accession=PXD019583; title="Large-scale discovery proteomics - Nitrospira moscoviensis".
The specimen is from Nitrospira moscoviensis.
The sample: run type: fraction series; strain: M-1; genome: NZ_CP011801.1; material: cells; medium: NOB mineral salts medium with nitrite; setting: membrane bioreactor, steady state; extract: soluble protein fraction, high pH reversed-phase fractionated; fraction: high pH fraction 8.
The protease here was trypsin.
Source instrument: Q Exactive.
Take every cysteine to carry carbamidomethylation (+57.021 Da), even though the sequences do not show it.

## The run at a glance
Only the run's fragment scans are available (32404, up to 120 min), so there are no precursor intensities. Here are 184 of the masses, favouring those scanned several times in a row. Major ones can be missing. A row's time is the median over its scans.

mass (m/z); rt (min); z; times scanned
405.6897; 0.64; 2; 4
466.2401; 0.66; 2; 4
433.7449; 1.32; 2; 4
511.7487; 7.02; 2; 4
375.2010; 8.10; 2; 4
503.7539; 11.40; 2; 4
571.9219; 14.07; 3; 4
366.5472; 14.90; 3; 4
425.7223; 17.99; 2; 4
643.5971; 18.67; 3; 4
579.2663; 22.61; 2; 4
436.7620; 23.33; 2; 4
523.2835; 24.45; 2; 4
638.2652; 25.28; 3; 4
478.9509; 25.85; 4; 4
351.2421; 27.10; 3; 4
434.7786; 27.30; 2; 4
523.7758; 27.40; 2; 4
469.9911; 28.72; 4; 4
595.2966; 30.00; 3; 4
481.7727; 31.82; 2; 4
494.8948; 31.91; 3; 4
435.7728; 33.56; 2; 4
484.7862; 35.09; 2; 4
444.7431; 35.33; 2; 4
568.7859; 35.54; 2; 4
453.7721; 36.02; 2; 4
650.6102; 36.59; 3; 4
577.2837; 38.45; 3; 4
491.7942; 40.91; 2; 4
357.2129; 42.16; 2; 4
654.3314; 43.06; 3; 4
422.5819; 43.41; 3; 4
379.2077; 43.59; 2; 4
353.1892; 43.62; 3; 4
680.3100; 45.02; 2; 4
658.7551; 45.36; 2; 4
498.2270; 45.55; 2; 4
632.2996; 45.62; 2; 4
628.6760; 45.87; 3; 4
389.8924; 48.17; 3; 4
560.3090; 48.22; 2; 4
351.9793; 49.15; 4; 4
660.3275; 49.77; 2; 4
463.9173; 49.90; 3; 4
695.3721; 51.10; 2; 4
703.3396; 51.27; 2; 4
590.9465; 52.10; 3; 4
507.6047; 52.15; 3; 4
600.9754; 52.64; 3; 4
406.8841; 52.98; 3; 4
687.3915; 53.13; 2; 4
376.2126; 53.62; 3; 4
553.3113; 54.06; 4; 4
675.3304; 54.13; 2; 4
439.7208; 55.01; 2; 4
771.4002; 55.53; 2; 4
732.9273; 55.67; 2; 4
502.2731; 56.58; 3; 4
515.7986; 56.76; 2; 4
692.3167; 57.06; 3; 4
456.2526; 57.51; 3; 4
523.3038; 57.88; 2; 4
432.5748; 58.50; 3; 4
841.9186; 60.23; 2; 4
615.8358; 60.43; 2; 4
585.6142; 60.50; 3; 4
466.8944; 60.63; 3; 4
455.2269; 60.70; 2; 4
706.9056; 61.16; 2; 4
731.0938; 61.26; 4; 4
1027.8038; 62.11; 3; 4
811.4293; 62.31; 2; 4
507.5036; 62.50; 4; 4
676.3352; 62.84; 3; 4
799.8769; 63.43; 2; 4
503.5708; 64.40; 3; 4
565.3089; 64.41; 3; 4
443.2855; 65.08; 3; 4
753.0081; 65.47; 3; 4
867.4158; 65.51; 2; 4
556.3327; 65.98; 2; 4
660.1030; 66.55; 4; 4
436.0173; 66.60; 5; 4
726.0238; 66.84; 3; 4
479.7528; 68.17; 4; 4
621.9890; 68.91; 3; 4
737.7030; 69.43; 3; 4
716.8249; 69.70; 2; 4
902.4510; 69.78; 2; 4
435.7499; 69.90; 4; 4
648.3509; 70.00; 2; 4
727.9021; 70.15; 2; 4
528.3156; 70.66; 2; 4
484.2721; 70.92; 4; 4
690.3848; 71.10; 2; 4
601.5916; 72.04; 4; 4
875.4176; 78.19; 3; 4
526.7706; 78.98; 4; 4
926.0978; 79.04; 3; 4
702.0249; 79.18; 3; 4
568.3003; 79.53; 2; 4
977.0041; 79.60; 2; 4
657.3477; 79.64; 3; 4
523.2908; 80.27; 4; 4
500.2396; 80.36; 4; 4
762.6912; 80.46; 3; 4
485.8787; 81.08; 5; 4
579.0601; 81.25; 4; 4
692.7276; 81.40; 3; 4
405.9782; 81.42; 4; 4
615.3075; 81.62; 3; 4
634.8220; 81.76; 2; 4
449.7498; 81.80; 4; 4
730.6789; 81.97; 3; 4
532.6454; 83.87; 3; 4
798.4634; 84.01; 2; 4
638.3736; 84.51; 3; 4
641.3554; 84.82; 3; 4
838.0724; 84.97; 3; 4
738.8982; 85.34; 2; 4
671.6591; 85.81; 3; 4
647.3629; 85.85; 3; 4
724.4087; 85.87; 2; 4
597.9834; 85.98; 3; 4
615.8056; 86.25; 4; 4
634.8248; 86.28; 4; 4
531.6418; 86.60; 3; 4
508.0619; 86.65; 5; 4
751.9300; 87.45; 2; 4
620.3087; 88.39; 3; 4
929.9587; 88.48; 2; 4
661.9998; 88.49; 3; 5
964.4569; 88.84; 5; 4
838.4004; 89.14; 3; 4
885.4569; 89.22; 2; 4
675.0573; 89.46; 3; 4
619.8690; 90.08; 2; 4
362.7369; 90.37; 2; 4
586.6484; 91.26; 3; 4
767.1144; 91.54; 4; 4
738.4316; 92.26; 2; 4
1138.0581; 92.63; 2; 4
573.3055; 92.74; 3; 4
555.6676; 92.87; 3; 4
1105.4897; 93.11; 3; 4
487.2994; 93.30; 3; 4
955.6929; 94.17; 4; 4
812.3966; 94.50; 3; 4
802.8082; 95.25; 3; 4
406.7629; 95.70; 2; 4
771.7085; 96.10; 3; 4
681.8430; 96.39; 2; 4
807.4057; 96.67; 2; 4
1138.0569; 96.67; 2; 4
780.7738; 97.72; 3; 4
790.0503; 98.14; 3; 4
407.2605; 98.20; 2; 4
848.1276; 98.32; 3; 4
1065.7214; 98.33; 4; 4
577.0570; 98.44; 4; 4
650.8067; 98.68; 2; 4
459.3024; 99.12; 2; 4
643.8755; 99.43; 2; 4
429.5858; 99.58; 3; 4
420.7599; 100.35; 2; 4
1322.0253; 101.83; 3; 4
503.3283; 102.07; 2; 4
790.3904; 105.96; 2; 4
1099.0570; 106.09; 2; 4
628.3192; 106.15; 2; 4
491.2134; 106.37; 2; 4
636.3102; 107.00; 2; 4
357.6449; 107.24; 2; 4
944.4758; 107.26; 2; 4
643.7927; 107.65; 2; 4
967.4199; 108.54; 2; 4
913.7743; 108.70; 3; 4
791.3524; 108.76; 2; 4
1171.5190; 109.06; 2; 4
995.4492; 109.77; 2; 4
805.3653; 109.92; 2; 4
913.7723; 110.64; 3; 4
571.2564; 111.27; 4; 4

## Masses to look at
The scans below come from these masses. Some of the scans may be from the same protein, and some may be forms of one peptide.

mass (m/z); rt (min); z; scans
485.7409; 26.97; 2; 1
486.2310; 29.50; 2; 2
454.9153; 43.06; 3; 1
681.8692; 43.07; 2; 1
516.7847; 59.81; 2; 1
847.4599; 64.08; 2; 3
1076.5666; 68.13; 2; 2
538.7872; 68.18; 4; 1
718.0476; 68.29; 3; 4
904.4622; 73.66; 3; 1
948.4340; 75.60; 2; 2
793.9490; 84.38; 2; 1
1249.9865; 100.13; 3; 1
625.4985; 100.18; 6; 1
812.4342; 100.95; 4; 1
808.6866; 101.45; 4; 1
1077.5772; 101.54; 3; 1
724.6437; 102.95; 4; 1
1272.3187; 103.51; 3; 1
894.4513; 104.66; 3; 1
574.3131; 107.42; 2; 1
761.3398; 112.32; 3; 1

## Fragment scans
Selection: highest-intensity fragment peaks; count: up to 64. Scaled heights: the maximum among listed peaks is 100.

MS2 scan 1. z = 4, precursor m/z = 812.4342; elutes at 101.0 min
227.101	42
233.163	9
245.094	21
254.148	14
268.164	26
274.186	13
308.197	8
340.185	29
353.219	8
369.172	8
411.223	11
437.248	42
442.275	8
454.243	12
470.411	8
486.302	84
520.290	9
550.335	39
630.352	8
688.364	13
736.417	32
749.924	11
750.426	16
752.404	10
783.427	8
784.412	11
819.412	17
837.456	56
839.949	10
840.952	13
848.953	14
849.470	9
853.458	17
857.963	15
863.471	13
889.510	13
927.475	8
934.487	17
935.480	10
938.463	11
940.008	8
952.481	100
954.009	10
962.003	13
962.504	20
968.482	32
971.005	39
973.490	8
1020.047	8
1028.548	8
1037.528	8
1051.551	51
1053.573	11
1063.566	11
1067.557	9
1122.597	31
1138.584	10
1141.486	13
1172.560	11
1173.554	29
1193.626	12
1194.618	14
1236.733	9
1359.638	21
Best match: ESPM(ox)PAIHKPPISLSLPELAAVDTWLYVR - 90%
What each peak is: 274.186 is y2+ | 437.248 is y3+ | 550.335 is y4+ | 736.417 is y5+ | 837.456 is y6+ | 952.481 is y7+ | 1051.551 is y8+ | 1122.597 is y9+ | 1193.626 is y10+ | 857.963 is b16++ | 971.005 is b18++ | 1063.566 is y19-NH3++ | 848.953 is b16-H2O++ | 962.003 is b18-H2O++ | 962.504 is b18-NH3++ | 227.101 is int(PE) | 245.094 is int(PM(ox)) | 308.197 is int(PPI) | 340.185 is int(LPE) | 411.223 is int(PELA)

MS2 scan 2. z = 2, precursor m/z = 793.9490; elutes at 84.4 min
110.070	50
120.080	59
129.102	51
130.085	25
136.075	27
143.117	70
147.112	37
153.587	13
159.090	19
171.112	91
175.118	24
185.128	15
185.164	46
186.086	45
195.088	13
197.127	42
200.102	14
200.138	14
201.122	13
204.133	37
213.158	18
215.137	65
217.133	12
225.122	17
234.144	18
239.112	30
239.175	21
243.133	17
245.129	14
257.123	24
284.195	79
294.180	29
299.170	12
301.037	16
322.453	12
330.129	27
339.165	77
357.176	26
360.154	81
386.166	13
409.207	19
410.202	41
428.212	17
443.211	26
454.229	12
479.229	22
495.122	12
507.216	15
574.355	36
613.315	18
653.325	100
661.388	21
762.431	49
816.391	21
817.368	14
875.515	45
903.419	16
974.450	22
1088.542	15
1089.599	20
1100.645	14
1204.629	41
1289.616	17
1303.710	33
Best match: AVIVDDVLTSGGSLLK - 99%
What each peak is: 147.112 is y1+ | 574.355 is y6+ | 661.388 is y7+ | 762.431 is y8+ | 875.515 is y9+ | 1089.599 is y11+ | 1204.629 is y12+ | 1303.710 is y13+ | 171.112 is b2+ | 284.195 is b3+ | 613.315 is b6+ | 129.102 is y1-H2O+ | 130.085 is y1-NH3+ | 143.117 is a2+ | 330.129 is int(VDD) | 443.211 is int(IVDD)
Further peaks fit a co-eluting peptide: EINAALASYPFDFK [z=2] - 243.133 is b2+ | 294.180 is y2+ | 357.176 is b3+ | 409.207 is y3+ | 428.212 is b4+ | 653.325 is y5+ | 816.391 is y6+ | 903.419 is y7+ | 974.450 is y8+

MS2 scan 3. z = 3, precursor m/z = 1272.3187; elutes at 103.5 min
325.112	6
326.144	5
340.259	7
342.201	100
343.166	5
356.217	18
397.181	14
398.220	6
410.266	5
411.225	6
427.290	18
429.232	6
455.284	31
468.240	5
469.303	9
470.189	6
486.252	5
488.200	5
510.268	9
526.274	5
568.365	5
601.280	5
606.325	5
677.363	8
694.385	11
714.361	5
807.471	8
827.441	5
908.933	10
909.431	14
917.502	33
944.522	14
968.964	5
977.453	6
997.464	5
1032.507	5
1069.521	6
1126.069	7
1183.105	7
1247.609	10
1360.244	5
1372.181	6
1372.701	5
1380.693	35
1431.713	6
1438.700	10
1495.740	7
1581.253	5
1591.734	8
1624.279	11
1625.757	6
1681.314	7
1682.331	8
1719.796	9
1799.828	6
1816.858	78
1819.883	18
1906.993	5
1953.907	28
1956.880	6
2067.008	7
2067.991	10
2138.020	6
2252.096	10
Best match: VELLLSGDLDPNNAILAIHPGAGGTESQDWAQMLLR - 90%
What each peak is: 917.502 is y7+ | 1032.507 is y8+ | 1247.609 is y10+ | 1591.734 is y14+ | 1719.796 is y16+ | 1816.858 is y17+ | 908.933 is y17++ | 1953.907 is y18+ | 977.453 is y18++ | 2067.008 is y19+ | 2138.020 is y20+ | 1069.521 is y20++ | 1126.069 is y21++ | 1624.279 is y31++ | 342.201 is b3+ | 455.284 is b4+ | 568.365 is b5+ | 827.441 is b8+ | 1380.693 is b13+ | 1799.828 is y17-NH3+ | 968.964 is y18-NH3++ | 1372.181 is y26-NH3++ | 427.290 is a4+ | 326.144 is int(PNN) | 340.259 is int(LLL) | 356.217 is int(ELL) | 397.181 is int(PNNA) | 909.431 is y17++ 13C

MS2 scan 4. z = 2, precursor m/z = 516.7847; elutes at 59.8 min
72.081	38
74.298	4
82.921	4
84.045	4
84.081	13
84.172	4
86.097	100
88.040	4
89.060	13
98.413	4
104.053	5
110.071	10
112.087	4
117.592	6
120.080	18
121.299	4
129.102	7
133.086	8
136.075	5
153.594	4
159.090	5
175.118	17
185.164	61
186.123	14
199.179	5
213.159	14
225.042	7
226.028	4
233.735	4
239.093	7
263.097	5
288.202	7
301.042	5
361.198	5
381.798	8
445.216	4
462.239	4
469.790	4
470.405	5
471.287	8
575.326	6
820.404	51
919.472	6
Best match: LVGGMITWR - 99%
What each peak is: 175.118 is y1+ | 361.198 is y2+ | 462.239 is y3+ | 575.326 is y4+ | 820.404 is y7+ | 919.472 is y8+ | 213.159 is b2+ | 445.216 is y3-NH3+ | 185.164 is a2+ | 72.081 is V immonium | 86.097 is L/I immonium | 104.053 is M immonium | 112.087 is R-NH3 immonium | 159.090 is W immonium

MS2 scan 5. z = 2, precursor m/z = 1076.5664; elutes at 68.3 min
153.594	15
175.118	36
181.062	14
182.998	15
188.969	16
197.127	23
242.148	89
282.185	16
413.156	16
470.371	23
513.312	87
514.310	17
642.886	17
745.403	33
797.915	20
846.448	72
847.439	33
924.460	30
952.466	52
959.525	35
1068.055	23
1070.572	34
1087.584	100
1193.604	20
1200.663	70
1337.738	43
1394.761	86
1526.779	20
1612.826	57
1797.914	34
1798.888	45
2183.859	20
Best match: AAVLNASMGHIQITTMPAVAR - 99%
What each peak is: 175.118 is y1+ | 513.312 is y5+ | 745.403 is y7+ | 846.448 is y8+ | 959.525 is y9+ | 1087.584 is y10+ | 1200.663 is y11+ | 1337.738 is y12+ | 1394.761 is y13+ | 1612.826 is y15+ | 1797.914 is y17+ | 242.148 is b3+ | 952.466 is b10+ | 1193.604 is b12+ | 1070.572 is y10-NH3+ | 797.915 is y15-H2O++ | 1068.055 is prec-NH3++ | 413.156 is int(SMGH)

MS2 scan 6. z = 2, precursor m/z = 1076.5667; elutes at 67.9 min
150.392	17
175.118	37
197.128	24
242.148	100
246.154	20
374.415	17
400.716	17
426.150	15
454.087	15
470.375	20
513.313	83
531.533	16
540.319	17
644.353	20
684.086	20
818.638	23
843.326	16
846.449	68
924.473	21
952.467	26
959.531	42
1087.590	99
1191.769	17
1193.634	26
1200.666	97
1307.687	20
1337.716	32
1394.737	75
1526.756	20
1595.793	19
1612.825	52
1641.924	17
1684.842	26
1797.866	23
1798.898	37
The same precursor as scan 5 and at about the same time. Shared peaks include scan 5's y5+, y8+, y9+, y10+, y11+, y12+, y13+ and y15+.
Best match: AAVLNASMGHIQITTMPAVAR - 99%
What each peak is: 175.118 is y1+ | 246.154 is y2+ | 513.313 is y5+ | 644.353 is y6+ | 846.449 is y8+ | 959.531 is y9+ | 1087.590 is y10+ | 1200.666 is y11+ | 1337.716 is y12+ | 1394.737 is y13+ | 1612.825 is y15+ | 242.148 is b3+ | 540.319 is b6+ | 952.467 is b10+ | 1595.793 is y15-NH3+ | 924.473 is a10+

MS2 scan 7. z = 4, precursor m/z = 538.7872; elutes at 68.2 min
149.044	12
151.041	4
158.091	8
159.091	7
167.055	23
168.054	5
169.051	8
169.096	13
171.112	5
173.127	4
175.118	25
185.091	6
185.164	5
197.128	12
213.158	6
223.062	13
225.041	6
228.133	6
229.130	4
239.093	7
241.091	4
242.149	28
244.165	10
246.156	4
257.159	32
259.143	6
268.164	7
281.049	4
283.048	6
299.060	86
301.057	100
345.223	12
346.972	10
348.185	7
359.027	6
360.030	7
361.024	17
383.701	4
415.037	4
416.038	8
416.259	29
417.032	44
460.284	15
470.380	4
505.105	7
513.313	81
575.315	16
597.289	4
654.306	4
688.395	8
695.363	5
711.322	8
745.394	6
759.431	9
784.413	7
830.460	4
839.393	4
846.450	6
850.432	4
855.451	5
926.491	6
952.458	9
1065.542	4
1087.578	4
The same neutral mass as scan 6, in a different charge state and at about the same time. The peaks in common include that scan's b3+, b10+, y1+, y2+, y5+, y8+ and y10+.
Best match: AAVLNASMGHIQITTMPAVAR - 99%
What each peak is: 175.118 is y1+ | 246.156 is y2+ | 345.223 is y3+ | 416.259 is y4+ | 513.313 is y5+ | 257.159 is y5++ | 745.394 is y7+ | 846.450 is y8+ | 1087.578 is y10+ | 242.149 is b3+ | 952.458 is b10+ | 1065.542 is b11+ | 158.091 is y1-NH3+ | 229.130 is y2-NH3+ | 695.363 is b14-H2O++ | 268.164 is int(PAV)

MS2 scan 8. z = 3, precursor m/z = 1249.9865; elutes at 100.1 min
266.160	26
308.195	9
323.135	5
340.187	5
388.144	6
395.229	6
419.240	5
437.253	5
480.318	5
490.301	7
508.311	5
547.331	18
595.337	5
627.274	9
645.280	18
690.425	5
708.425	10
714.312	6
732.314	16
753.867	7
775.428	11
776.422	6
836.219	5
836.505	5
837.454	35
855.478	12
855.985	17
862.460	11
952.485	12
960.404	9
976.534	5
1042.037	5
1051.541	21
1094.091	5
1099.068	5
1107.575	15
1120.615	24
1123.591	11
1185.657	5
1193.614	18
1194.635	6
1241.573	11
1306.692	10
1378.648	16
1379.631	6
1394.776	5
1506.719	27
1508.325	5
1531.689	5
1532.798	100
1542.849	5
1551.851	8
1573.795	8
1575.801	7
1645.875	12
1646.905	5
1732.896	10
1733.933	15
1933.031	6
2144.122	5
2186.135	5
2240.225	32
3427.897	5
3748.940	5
Best match: GTNDKESPMPAIHKPPISLSLPELAAVDTWLYVR as its M+2 isotope - 99%
What each peak is: 437.253 is y3+ | 837.454 is y6+ | 419.240 is y6++ | 952.485 is y7+ | 1051.541 is y8+ | 1193.614 is y10+ | 1306.692 is y11+ | 1532.798 is y13+ | 1645.875 is y14+ | 1732.896 is y15+ | 1933.031 is y17+ | 2240.225 is y20+ | 1120.615 is y20++ | 388.144 is b4+ | 645.280 is b6+ | 732.314 is b7+ | 960.404 is b9+ | 1241.573 is b12+ | 1378.648 is b13+ | 1506.719 is b14+ | 753.867 is b14++ | 1107.575 is b21++ | 1542.849 is y28-NH3++ | 627.274 is b6-H2O+ | 714.312 is b7-H2O+ | 1042.037 is b20-H2O++ | 1099.068 is b21-NH3++ | 266.160 is int(HK) | 308.195 is int(PPI) | 340.187 is int(LPE) | 395.229 is int(PPIS) | 508.311 is int(PPISL) | 547.331 is int(PAIHK) | 595.337 is int(PPISLS)

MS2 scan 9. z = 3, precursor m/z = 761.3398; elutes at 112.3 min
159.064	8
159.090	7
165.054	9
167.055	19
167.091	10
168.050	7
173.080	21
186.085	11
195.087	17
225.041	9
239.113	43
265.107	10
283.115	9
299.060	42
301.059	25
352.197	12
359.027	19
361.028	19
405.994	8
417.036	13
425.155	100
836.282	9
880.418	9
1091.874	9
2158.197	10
Best match: no peptide assigned

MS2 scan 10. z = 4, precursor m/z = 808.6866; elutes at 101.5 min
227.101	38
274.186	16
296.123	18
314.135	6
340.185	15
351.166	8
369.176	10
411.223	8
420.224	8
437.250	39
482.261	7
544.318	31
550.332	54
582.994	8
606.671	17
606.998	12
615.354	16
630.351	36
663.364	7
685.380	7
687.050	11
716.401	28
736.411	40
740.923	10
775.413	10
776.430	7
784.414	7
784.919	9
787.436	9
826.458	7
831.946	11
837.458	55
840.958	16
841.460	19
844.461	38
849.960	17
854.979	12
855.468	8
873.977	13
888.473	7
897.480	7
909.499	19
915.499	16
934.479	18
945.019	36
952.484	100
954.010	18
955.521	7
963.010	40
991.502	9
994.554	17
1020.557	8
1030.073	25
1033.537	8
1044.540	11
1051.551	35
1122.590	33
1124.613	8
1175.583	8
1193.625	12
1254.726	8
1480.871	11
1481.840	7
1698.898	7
Best match: ESPMPAIHKPPISLSLPELAAVDTWLYVR as its M+1 isotope - 90%
What each peak is: 274.186 is y2+ | 437.250 is y3+ | 550.332 is y4+ | 736.411 is y5+ | 837.458 is y6+ | 952.484 is y7+ | 1051.551 is y8+ | 1122.590 is y9+ | 1193.625 is y10+ | 314.135 is b3+ | 991.502 is b9+ | 849.960 is b16++ | 963.010 is b18++ | 420.224 is y3-NH3+ | 934.479 is y7-H2O+ | 1033.537 is y8-H2O+ | 296.123 is b3-H2O+ | 784.414 is b15-H2O++ | 840.958 is b16-H2O++ | 954.010 is b18-H2O++ | 227.101 is int(PE) | 340.185 is int(LPE) | 411.223 is int(PELA) | 482.261 is int(PELAA) | 784.919 is b15-H2O++ 13C | 841.460 is b16-H2O++ 13C

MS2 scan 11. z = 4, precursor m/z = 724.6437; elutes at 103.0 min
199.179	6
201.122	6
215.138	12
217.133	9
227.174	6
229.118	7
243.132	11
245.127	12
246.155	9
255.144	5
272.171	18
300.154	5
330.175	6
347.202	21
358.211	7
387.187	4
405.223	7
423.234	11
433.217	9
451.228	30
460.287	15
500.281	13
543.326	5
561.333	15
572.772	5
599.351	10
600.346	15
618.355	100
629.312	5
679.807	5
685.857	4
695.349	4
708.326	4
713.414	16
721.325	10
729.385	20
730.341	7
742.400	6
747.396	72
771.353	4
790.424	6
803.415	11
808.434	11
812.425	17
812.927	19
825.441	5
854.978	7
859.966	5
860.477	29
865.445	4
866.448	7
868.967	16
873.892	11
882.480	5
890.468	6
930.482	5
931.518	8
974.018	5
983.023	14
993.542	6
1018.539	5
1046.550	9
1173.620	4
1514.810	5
Best match: ELAHPFLGKPFLGSELLDALEGTLTAR - 99%
What each peak is: 246.155 is y2+ | 347.202 is y3+ | 460.287 is y4+ | 561.333 is y5+ | 618.355 is y6+ | 747.396 is y7+ | 860.477 is y8+ | 931.518 is y9+ | 1046.550 is y10+ | 243.132 is b2+ | 451.228 is b4+ | 695.349 is b6+ | 808.434 is b7+ | 865.445 is b8+ | 993.542 is b9+ | 812.425 is b15++ | 868.967 is b16++ | 983.023 is b18++ | 1018.539 is b19++ | 330.175 is y3-NH3+ | 543.326 is y5-H2O+ | 600.346 is y6-H2O+ | 729.385 is y7-H2O+ | 433.217 is b4-H2O+ | 790.424 is b7-H2O+ | 803.415 is b15-H2O++ | 859.966 is b16-H2O++ | 974.018 is b18-H2O++ | 215.138 is a2+ | 423.234 is a4+ | 199.179 is int(LL-CO) | 201.122 is int(LD-CO) | 217.133 is int(PF-CO) | 227.174 is int(LL) | 229.118 is int(LD) | 245.127 is int(PF) | 300.154 is int(LDA) | 358.211 is int(PFL) | 387.187 is int(LGSE) | 812.927 is b15++ 13C

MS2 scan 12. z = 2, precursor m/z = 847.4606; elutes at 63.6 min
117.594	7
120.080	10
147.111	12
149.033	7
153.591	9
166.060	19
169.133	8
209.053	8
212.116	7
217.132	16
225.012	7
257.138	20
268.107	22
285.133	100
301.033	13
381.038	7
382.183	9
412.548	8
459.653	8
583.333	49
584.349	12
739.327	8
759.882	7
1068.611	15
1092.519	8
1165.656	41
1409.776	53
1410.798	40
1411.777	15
Best match: FHPFPPSNLQLIQR - 90%
What each peak is: 1068.611 is y9+ | 1165.656 is y10+ | 583.333 is y10++ | 1409.776 is y12+ | 285.133 is b2+ | 382.183 is b3+ | 257.138 is a2+ | 120.080 is F immonium

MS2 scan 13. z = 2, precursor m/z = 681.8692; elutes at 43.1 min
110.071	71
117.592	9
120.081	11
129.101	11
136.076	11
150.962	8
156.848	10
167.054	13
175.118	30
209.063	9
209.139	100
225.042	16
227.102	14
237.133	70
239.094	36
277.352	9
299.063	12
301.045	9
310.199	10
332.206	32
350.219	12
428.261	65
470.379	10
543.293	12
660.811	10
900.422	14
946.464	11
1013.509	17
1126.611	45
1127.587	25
Best match: HVLIIEDDGPVR - 90%
What each peak is: 175.118 is y1+ | 428.261 is y4+ | 543.293 is y5+ | 1013.509 is y9+ | 1126.611 is y10+ | 237.133 is b2+ | 350.219 is b3+ | 332.206 is b3-H2O+ | 209.139 is a2+ | 110.071 is H immonium

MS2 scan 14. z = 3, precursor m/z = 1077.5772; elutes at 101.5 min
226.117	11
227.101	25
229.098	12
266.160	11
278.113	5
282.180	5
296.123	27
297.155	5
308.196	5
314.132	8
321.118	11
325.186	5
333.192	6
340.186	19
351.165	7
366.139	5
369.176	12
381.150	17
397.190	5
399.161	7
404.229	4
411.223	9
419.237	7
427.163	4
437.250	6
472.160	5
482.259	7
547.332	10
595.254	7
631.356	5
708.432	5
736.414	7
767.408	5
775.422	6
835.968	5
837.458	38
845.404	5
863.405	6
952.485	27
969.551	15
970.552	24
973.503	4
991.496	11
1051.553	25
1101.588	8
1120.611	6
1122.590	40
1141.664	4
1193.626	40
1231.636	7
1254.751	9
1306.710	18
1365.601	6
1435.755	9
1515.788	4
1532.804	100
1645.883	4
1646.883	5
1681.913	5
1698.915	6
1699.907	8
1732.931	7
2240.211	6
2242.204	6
Relative to scan 1, this peptide measures about 16.00 Da lighter. The peaks in common include scan 1's y3+, y5+, y6+, y7+, y8+, y9+ and y10+.
Best match: ESPMPAIHKPPISLSLPELAAVDTWLYVR - 99%
What each peak is: 437.250 is y3+ | 736.414 is y5+ | 837.458 is y6+ | 419.237 is y6++ | 952.485 is y7+ | 1051.553 is y8+ | 1122.590 is y9+ | 1193.626 is y10+ | 1306.710 is y11+ | 1435.755 is y12+ | 1532.804 is y13+ | 1645.883 is y14+ | 1732.931 is y15+ | 2240.211 is y20+ | 1120.611 is y20++ | 314.132 is b3+ | 863.405 is b8+ | 991.496 is b9+ | 1698.915 is b16+ | 1515.788 is y13-NH3+ | 296.123 is b3-H2O+ | 427.163 is b4-H2O+ | 595.254 is b6-H2O+ | 845.404 is b8-H2O+ | 227.101 is int(PE) | 229.098 is int(PM) | 266.160 is int(HK) | 282.180 is int(PAI) | 308.196 is int(PPI) | 340.186 is int(LPE) | 397.190 is int(PMPA) | 411.223 is int(PELA) | 482.259 is int(PELAA) | 547.332 is int(PAIHK) | 1646.883 is y14+ 13C | 1699.907 is b16+ 13C

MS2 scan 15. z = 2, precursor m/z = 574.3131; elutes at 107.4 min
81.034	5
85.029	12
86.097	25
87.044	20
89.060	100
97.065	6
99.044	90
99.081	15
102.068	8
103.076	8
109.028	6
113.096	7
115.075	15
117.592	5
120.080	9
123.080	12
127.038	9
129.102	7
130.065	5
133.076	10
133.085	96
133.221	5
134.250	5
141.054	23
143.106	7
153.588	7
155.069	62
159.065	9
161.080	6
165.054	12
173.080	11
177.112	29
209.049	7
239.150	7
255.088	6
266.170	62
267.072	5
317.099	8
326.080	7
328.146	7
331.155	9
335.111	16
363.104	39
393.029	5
Best match: KLDDLMTRR - 55%
What each peak is: 86.097 is L/I immonium

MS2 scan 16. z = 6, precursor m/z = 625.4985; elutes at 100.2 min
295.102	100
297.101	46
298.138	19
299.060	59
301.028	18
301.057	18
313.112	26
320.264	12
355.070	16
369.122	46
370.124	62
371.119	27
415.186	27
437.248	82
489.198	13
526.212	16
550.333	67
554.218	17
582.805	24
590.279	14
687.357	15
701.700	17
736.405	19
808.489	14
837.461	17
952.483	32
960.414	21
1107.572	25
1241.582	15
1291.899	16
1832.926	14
Best match: GTNDKESPMPAIHKPPISLSLPELAAVDTWLYVR as its M+2 isotope - 90%
What each peak is: 437.248 is y3+ | 550.333 is y4+ | 736.405 is y5+ | 837.461 is y6+ | 952.483 is y7+ | 415.186 is b8++ | 960.414 is b9+ | 1241.582 is b12+ | 1107.572 is b21++ | 371.119 is b4-NH3+

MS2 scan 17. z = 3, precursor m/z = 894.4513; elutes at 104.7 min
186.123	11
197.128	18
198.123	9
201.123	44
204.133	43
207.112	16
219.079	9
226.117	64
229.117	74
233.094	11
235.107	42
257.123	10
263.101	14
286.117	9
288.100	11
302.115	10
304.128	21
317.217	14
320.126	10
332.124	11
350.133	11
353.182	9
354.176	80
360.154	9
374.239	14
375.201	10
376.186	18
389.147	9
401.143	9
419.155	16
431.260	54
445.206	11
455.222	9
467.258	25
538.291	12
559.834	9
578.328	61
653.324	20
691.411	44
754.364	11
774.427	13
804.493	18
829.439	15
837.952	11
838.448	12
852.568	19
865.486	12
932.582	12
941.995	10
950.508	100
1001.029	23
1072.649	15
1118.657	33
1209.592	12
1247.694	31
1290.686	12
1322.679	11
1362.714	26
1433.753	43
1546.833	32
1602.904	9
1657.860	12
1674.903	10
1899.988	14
Best match: LDFSSMTPQQLADEGEKIIFGGIGK - 99%
What each peak is: 204.133 is y2+ | 317.217 is y3+ | 374.239 is y4+ | 431.260 is y5+ | 578.328 is y6+ | 691.411 is y7+ | 804.493 is y8+ | 932.582 is y9+ | 1118.657 is y11+ | 559.834 is y11++ | 1247.694 is y12+ | 1362.714 is y13+ | 1433.753 is y14+ | 1546.833 is y15+ | 1674.903 is y16+ | 837.952 is y16++ | 1899.988 is y18+ | 950.508 is y18++ | 1001.029 is y19++ | 229.117 is b2+ | 376.186 is b3+ | 186.123 is y2-H2O+ | 1657.860 is y16-NH3+ | 829.439 is y16-NH3++ | 941.995 is y18-NH3++ | 445.206 is b4-H2O+ | 201.123 is a2+ | 198.123 is int(PQ-CO) | 207.112 is int(FS-CO) | 219.079 is int(SM) | 226.117 is int(PQ) | 233.094 is int(MT) | 235.107 is int(FS) | 257.123 is int(QQ) | 263.101 is int(DF) | 302.115 is int(SMT-H2O) | 320.126 is int(SMT) | 332.124 is int(DFS-H2O) | 350.133 is int(DFS) | 354.176 is int(PQQ) | 375.201 is int(IFGG) | 455.222 is int(TPQQ) | 467.258 is int(PQQL) | 653.324 is int(PQQLAD) | 838.448 is y16++ 13C

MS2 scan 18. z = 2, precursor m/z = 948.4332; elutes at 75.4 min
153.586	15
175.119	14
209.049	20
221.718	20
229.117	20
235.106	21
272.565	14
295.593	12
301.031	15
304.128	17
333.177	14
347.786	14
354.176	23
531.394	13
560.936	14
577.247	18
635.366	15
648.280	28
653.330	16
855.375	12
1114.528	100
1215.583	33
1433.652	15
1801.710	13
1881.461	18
Against scan 17, the neutral mass is about 785.48 Da lighter. Shared peaks include that scan's b2+. Moved by the same mass: scan 17's y11+ to 333.177 (y3+ here), y13+ to 577.247 (y5+ here), y14+ to 648.280 (y6+ here), y18+ to 1114.528 (y10+ here).
Best match: LDFSSMTPQQLADEGEK - 90%
What each peak is: 333.177 is y3+ | 577.247 is y5+ | 648.280 is y6+ | 1114.528 is y10+ | 1215.583 is y11+ | 1433.652 is y13+ | 229.117 is b2+ | 235.106 is int(FS) | 354.176 is int(PQQ)

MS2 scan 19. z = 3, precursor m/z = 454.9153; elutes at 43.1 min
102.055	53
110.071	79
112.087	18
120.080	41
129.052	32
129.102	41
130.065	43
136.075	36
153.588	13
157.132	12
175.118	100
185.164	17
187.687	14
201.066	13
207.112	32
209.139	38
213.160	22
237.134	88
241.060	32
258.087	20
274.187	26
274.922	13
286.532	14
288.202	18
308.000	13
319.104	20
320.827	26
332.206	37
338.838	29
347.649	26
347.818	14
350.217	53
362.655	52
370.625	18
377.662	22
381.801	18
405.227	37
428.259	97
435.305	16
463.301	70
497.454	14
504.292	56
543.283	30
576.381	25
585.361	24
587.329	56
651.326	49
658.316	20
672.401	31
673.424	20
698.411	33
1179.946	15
The same neutral mass as scan 13, in a different charge state and at about the same time. The peaks in common include that scan's b2+, b3+, y1+, y4+ and y5+.
Best match: HVLIIEDDGPVR - 99%
What each peak is: 175.118 is y1+ | 274.187 is y2+ | 428.259 is y4+ | 543.283 is y5+ | 658.316 is y6+ | 237.134 is b2+ | 350.217 is b3+ | 463.301 is b4+ | 576.381 is b5+ | 332.206 is b3-H2O+ | 209.139 is a2+ | 435.305 is a4+ | 102.055 is E immonium | 110.071 is H immonium | 112.087 is R-NH3 immonium

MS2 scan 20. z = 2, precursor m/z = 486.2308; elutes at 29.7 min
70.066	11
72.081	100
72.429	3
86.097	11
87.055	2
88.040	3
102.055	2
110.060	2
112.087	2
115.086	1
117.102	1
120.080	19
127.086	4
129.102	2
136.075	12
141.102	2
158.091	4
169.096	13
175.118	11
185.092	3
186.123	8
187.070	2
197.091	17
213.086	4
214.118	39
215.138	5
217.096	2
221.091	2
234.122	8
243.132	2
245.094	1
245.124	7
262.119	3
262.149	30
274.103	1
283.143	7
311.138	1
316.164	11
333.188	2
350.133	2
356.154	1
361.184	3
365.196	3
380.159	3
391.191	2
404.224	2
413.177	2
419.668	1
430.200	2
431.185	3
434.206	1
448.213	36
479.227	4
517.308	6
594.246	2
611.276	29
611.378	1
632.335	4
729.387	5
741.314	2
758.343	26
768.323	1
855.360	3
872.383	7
Best match: VNFYGESR - 99%
What each peak is: 175.118 is y1+ | 262.149 is y2+ | 391.191 is y3+ | 448.213 is y4+ | 611.276 is y5+ | 758.343 is y6+ | 872.383 is y7+ | 214.118 is b2+ | 361.184 is b3+ | 158.091 is y1-NH3+ | 245.124 is y2-NH3+ | 430.200 is y4-H2O+ | 431.185 is y4-NH3+ | 594.246 is y5-NH3+ | 741.314 is y6-NH3+ | 855.360 is y7-NH3+ | 197.091 is b2-NH3+ | 186.123 is a2+ | 333.188 is a3+ | 187.070 is int(GE) | 221.091 is int(YG) | 234.122 is int(NF-CO) | 262.119 is int(NF) | 274.103 is int(GES) | 283.143 is int(FY-CO) | 311.138 is int(FY) | 350.133 is int(YGE) | 72.081 is V immonium | 87.055 is N immonium | 102.055 is E immonium | 112.087 is R-NH3 immonium | 120.080 is F immonium | 136.075 is Y immonium
Further peaks fit a co-eluting peptide: LEPDLASAR [z=2] - 243.132 is b2+ | 404.224 is y4+ | 517.308 is y5+ | 632.335 is y6+ | 729.387 is y7+

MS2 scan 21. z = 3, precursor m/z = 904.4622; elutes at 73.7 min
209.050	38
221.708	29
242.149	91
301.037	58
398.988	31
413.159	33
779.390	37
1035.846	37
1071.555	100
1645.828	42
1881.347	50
Best match: AAVLNASMGHIQITTMPAVARDEWK as its M+1 isotope - 60%
What each peak is: 1071.555 is y9+ | 1645.828 is y14+ | 242.149 is b3+ | 413.159 is int(SMGH)

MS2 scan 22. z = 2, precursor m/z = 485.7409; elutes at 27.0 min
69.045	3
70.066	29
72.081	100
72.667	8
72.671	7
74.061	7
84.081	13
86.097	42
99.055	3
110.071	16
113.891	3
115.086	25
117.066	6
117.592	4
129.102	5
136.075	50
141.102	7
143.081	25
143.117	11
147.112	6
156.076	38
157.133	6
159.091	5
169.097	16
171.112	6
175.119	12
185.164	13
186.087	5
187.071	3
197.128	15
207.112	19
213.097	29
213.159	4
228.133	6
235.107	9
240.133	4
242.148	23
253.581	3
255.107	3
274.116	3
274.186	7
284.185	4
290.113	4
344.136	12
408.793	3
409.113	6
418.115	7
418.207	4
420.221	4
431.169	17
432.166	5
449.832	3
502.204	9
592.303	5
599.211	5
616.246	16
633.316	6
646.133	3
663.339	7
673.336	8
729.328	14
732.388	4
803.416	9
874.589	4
Best match: AAVLNASMGH - 99%
What each peak is: 156.076 is y1+ | 213.097 is y2+ | 344.136 is y3+ | 431.169 is y4+ | 502.204 is y5+ | 616.246 is y6+ | 729.328 is y7+ | 143.081 is b2+ | 242.148 is b3+ | 115.086 is a2+ | 143.117 is int(AV-CO) | 171.112 is int(AV) | 185.164 is int(VL-CO) | 186.087 is int(NA) | 213.159 is int(VL) | 228.133 is int(LN) | 290.113 is int(ASM) | 72.081 is V immonium | 86.097 is L/I immonium | 110.071 is H immonium

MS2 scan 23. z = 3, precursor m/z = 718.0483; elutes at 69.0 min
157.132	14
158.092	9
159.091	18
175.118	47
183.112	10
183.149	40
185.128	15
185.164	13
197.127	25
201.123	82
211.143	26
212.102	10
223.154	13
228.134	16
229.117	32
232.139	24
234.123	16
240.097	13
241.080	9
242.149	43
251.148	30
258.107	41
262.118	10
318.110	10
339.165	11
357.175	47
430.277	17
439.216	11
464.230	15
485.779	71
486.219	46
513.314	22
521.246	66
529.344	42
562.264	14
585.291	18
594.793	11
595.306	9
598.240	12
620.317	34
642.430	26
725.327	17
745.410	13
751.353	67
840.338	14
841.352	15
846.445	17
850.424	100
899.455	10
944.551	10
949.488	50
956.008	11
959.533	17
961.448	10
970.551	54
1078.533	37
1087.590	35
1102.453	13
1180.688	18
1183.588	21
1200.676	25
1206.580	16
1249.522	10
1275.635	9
Same neutral mass as scan 7, in a different charge state. Shared peaks include scan 7's b3+, y1+, y5+, y8+ and y10+.
Best match: AAVLNASMGHIQITTMPAVAR - 90%
What each peak is: 175.118 is y1+ | 513.314 is y5+ | 846.445 is y8+ | 959.533 is y9+ | 1087.590 is y10+ | 1200.676 is y11+ | 899.455 is y17++ | 242.149 is b3+ | 158.092 is y1-NH3+

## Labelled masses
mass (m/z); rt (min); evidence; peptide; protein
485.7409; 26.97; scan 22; AAVLNASMGH; GYD family protein (A0A0K2G7B1)
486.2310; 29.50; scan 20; VNFYGESR; Putative dihem cytochrome c (A0A0K2GGR8)
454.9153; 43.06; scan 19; HVLIIEDDGPVR; Response regulatory domain-containing protein (A0A0K2GH57)
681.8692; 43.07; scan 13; HVLIIEDDGPVR; Response regulatory domain-containing protein (A0A0K2GH57)
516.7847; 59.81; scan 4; LVGGMITWR; histidine kinase (A0A0K2GDR7)
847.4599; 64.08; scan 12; FHPFPPSNLQLIQR; Response regulatory domain-containing protein (A0A0K2GH57)
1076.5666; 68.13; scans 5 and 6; AAVLNASMGHIQITTMPAVAR; GYD family protein (A0A0K2G7B1)
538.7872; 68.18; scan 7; AAVLNASMGHIQITTMPAVAR; GYD family protein (A0A0K2G7B1)
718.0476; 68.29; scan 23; AAVLNASMGHIQITTMPAVAR; GYD family protein (A0A0K2G7B1)
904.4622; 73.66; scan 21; AAVLNASMGHIQITTMPAVARDEWK as its M+1 isotope (uncertain); GYD family protein (A0A0K2G7B1), if the peptide is right
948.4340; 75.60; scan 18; LDFSSMTPQQLADEGEK; Putative dihem cytochrome c (A0A0K2GGR8)
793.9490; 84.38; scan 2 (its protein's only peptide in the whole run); AVIVDDVLTSGGSLLK; pyrE (rests on one peptide)
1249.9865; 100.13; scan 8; GTNDKESPMPAIHKPPISLSLPELAAVDTWLYVR as its M+2 isotope; Putative dihem cytochrome c (A0A0K2GGR8)
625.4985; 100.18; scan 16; GTNDKESPMPAIHKPPISLSLPELAAVDTWLYVR as its M+2 isotope; Putative dihem cytochrome c (A0A0K2GGR8)
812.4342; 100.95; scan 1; ESPM(ox)PAIHKPPISLSLPELAAVDTWLYVR; Putative dihem cytochrome c (A0A0K2GGR8)
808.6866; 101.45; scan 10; ESPMPAIHKPPISLSLPELAAVDTWLYVR as its M+1 isotope; Putative dihem cytochrome c (A0A0K2GGR8)
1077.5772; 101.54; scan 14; ESPMPAIHKPPISLSLPELAAVDTWLYVR; Putative dihem cytochrome c (A0A0K2GGR8)
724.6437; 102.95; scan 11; ELAHPFLGKPFLGSELLDALEGTLTAR; Response regulatory domain-containing protein (A0A0K2GH57)
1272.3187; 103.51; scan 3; VELLLSGDLDPNNAILAIHPGAGGTESQDWAQMLLR; prfB
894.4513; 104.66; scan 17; LDFSSMTPQQLADEGEKIIFGGIGK; Putative dihem cytochrome c (A0A0K2GGR8)
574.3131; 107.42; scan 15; KLDDLMTRR (uncertain); histidine kinase (A0A0K2GDR7), if the peptide is right
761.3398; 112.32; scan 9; unlabelled; -

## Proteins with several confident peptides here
- Scans 1, 8, 10, 14, 16, 17, 18 and 20: 5 peptides of Putative dihem cytochrome c (NITMOv2_3642, A0A0K2GGR8). These scans cover residues 62-69, 130-154 and 249-282 of its 437 residues.
- Scans 5, 6, 7, 22 and 23: 2 peptides of GYD family protein (NITMOv2_0430, A0A0K2G7B1). These scans cover residues 67-87 of its 101 residues. Scan 21 may belong here too.
- Scans 11, 12, 13 and 19: 3 peptides of Response regulatory domain-containing protein (NITMOv2_3912, A0A0K2GH57). These scans cover residues 3-16, 25-36 and 118-144 of its 152 residues.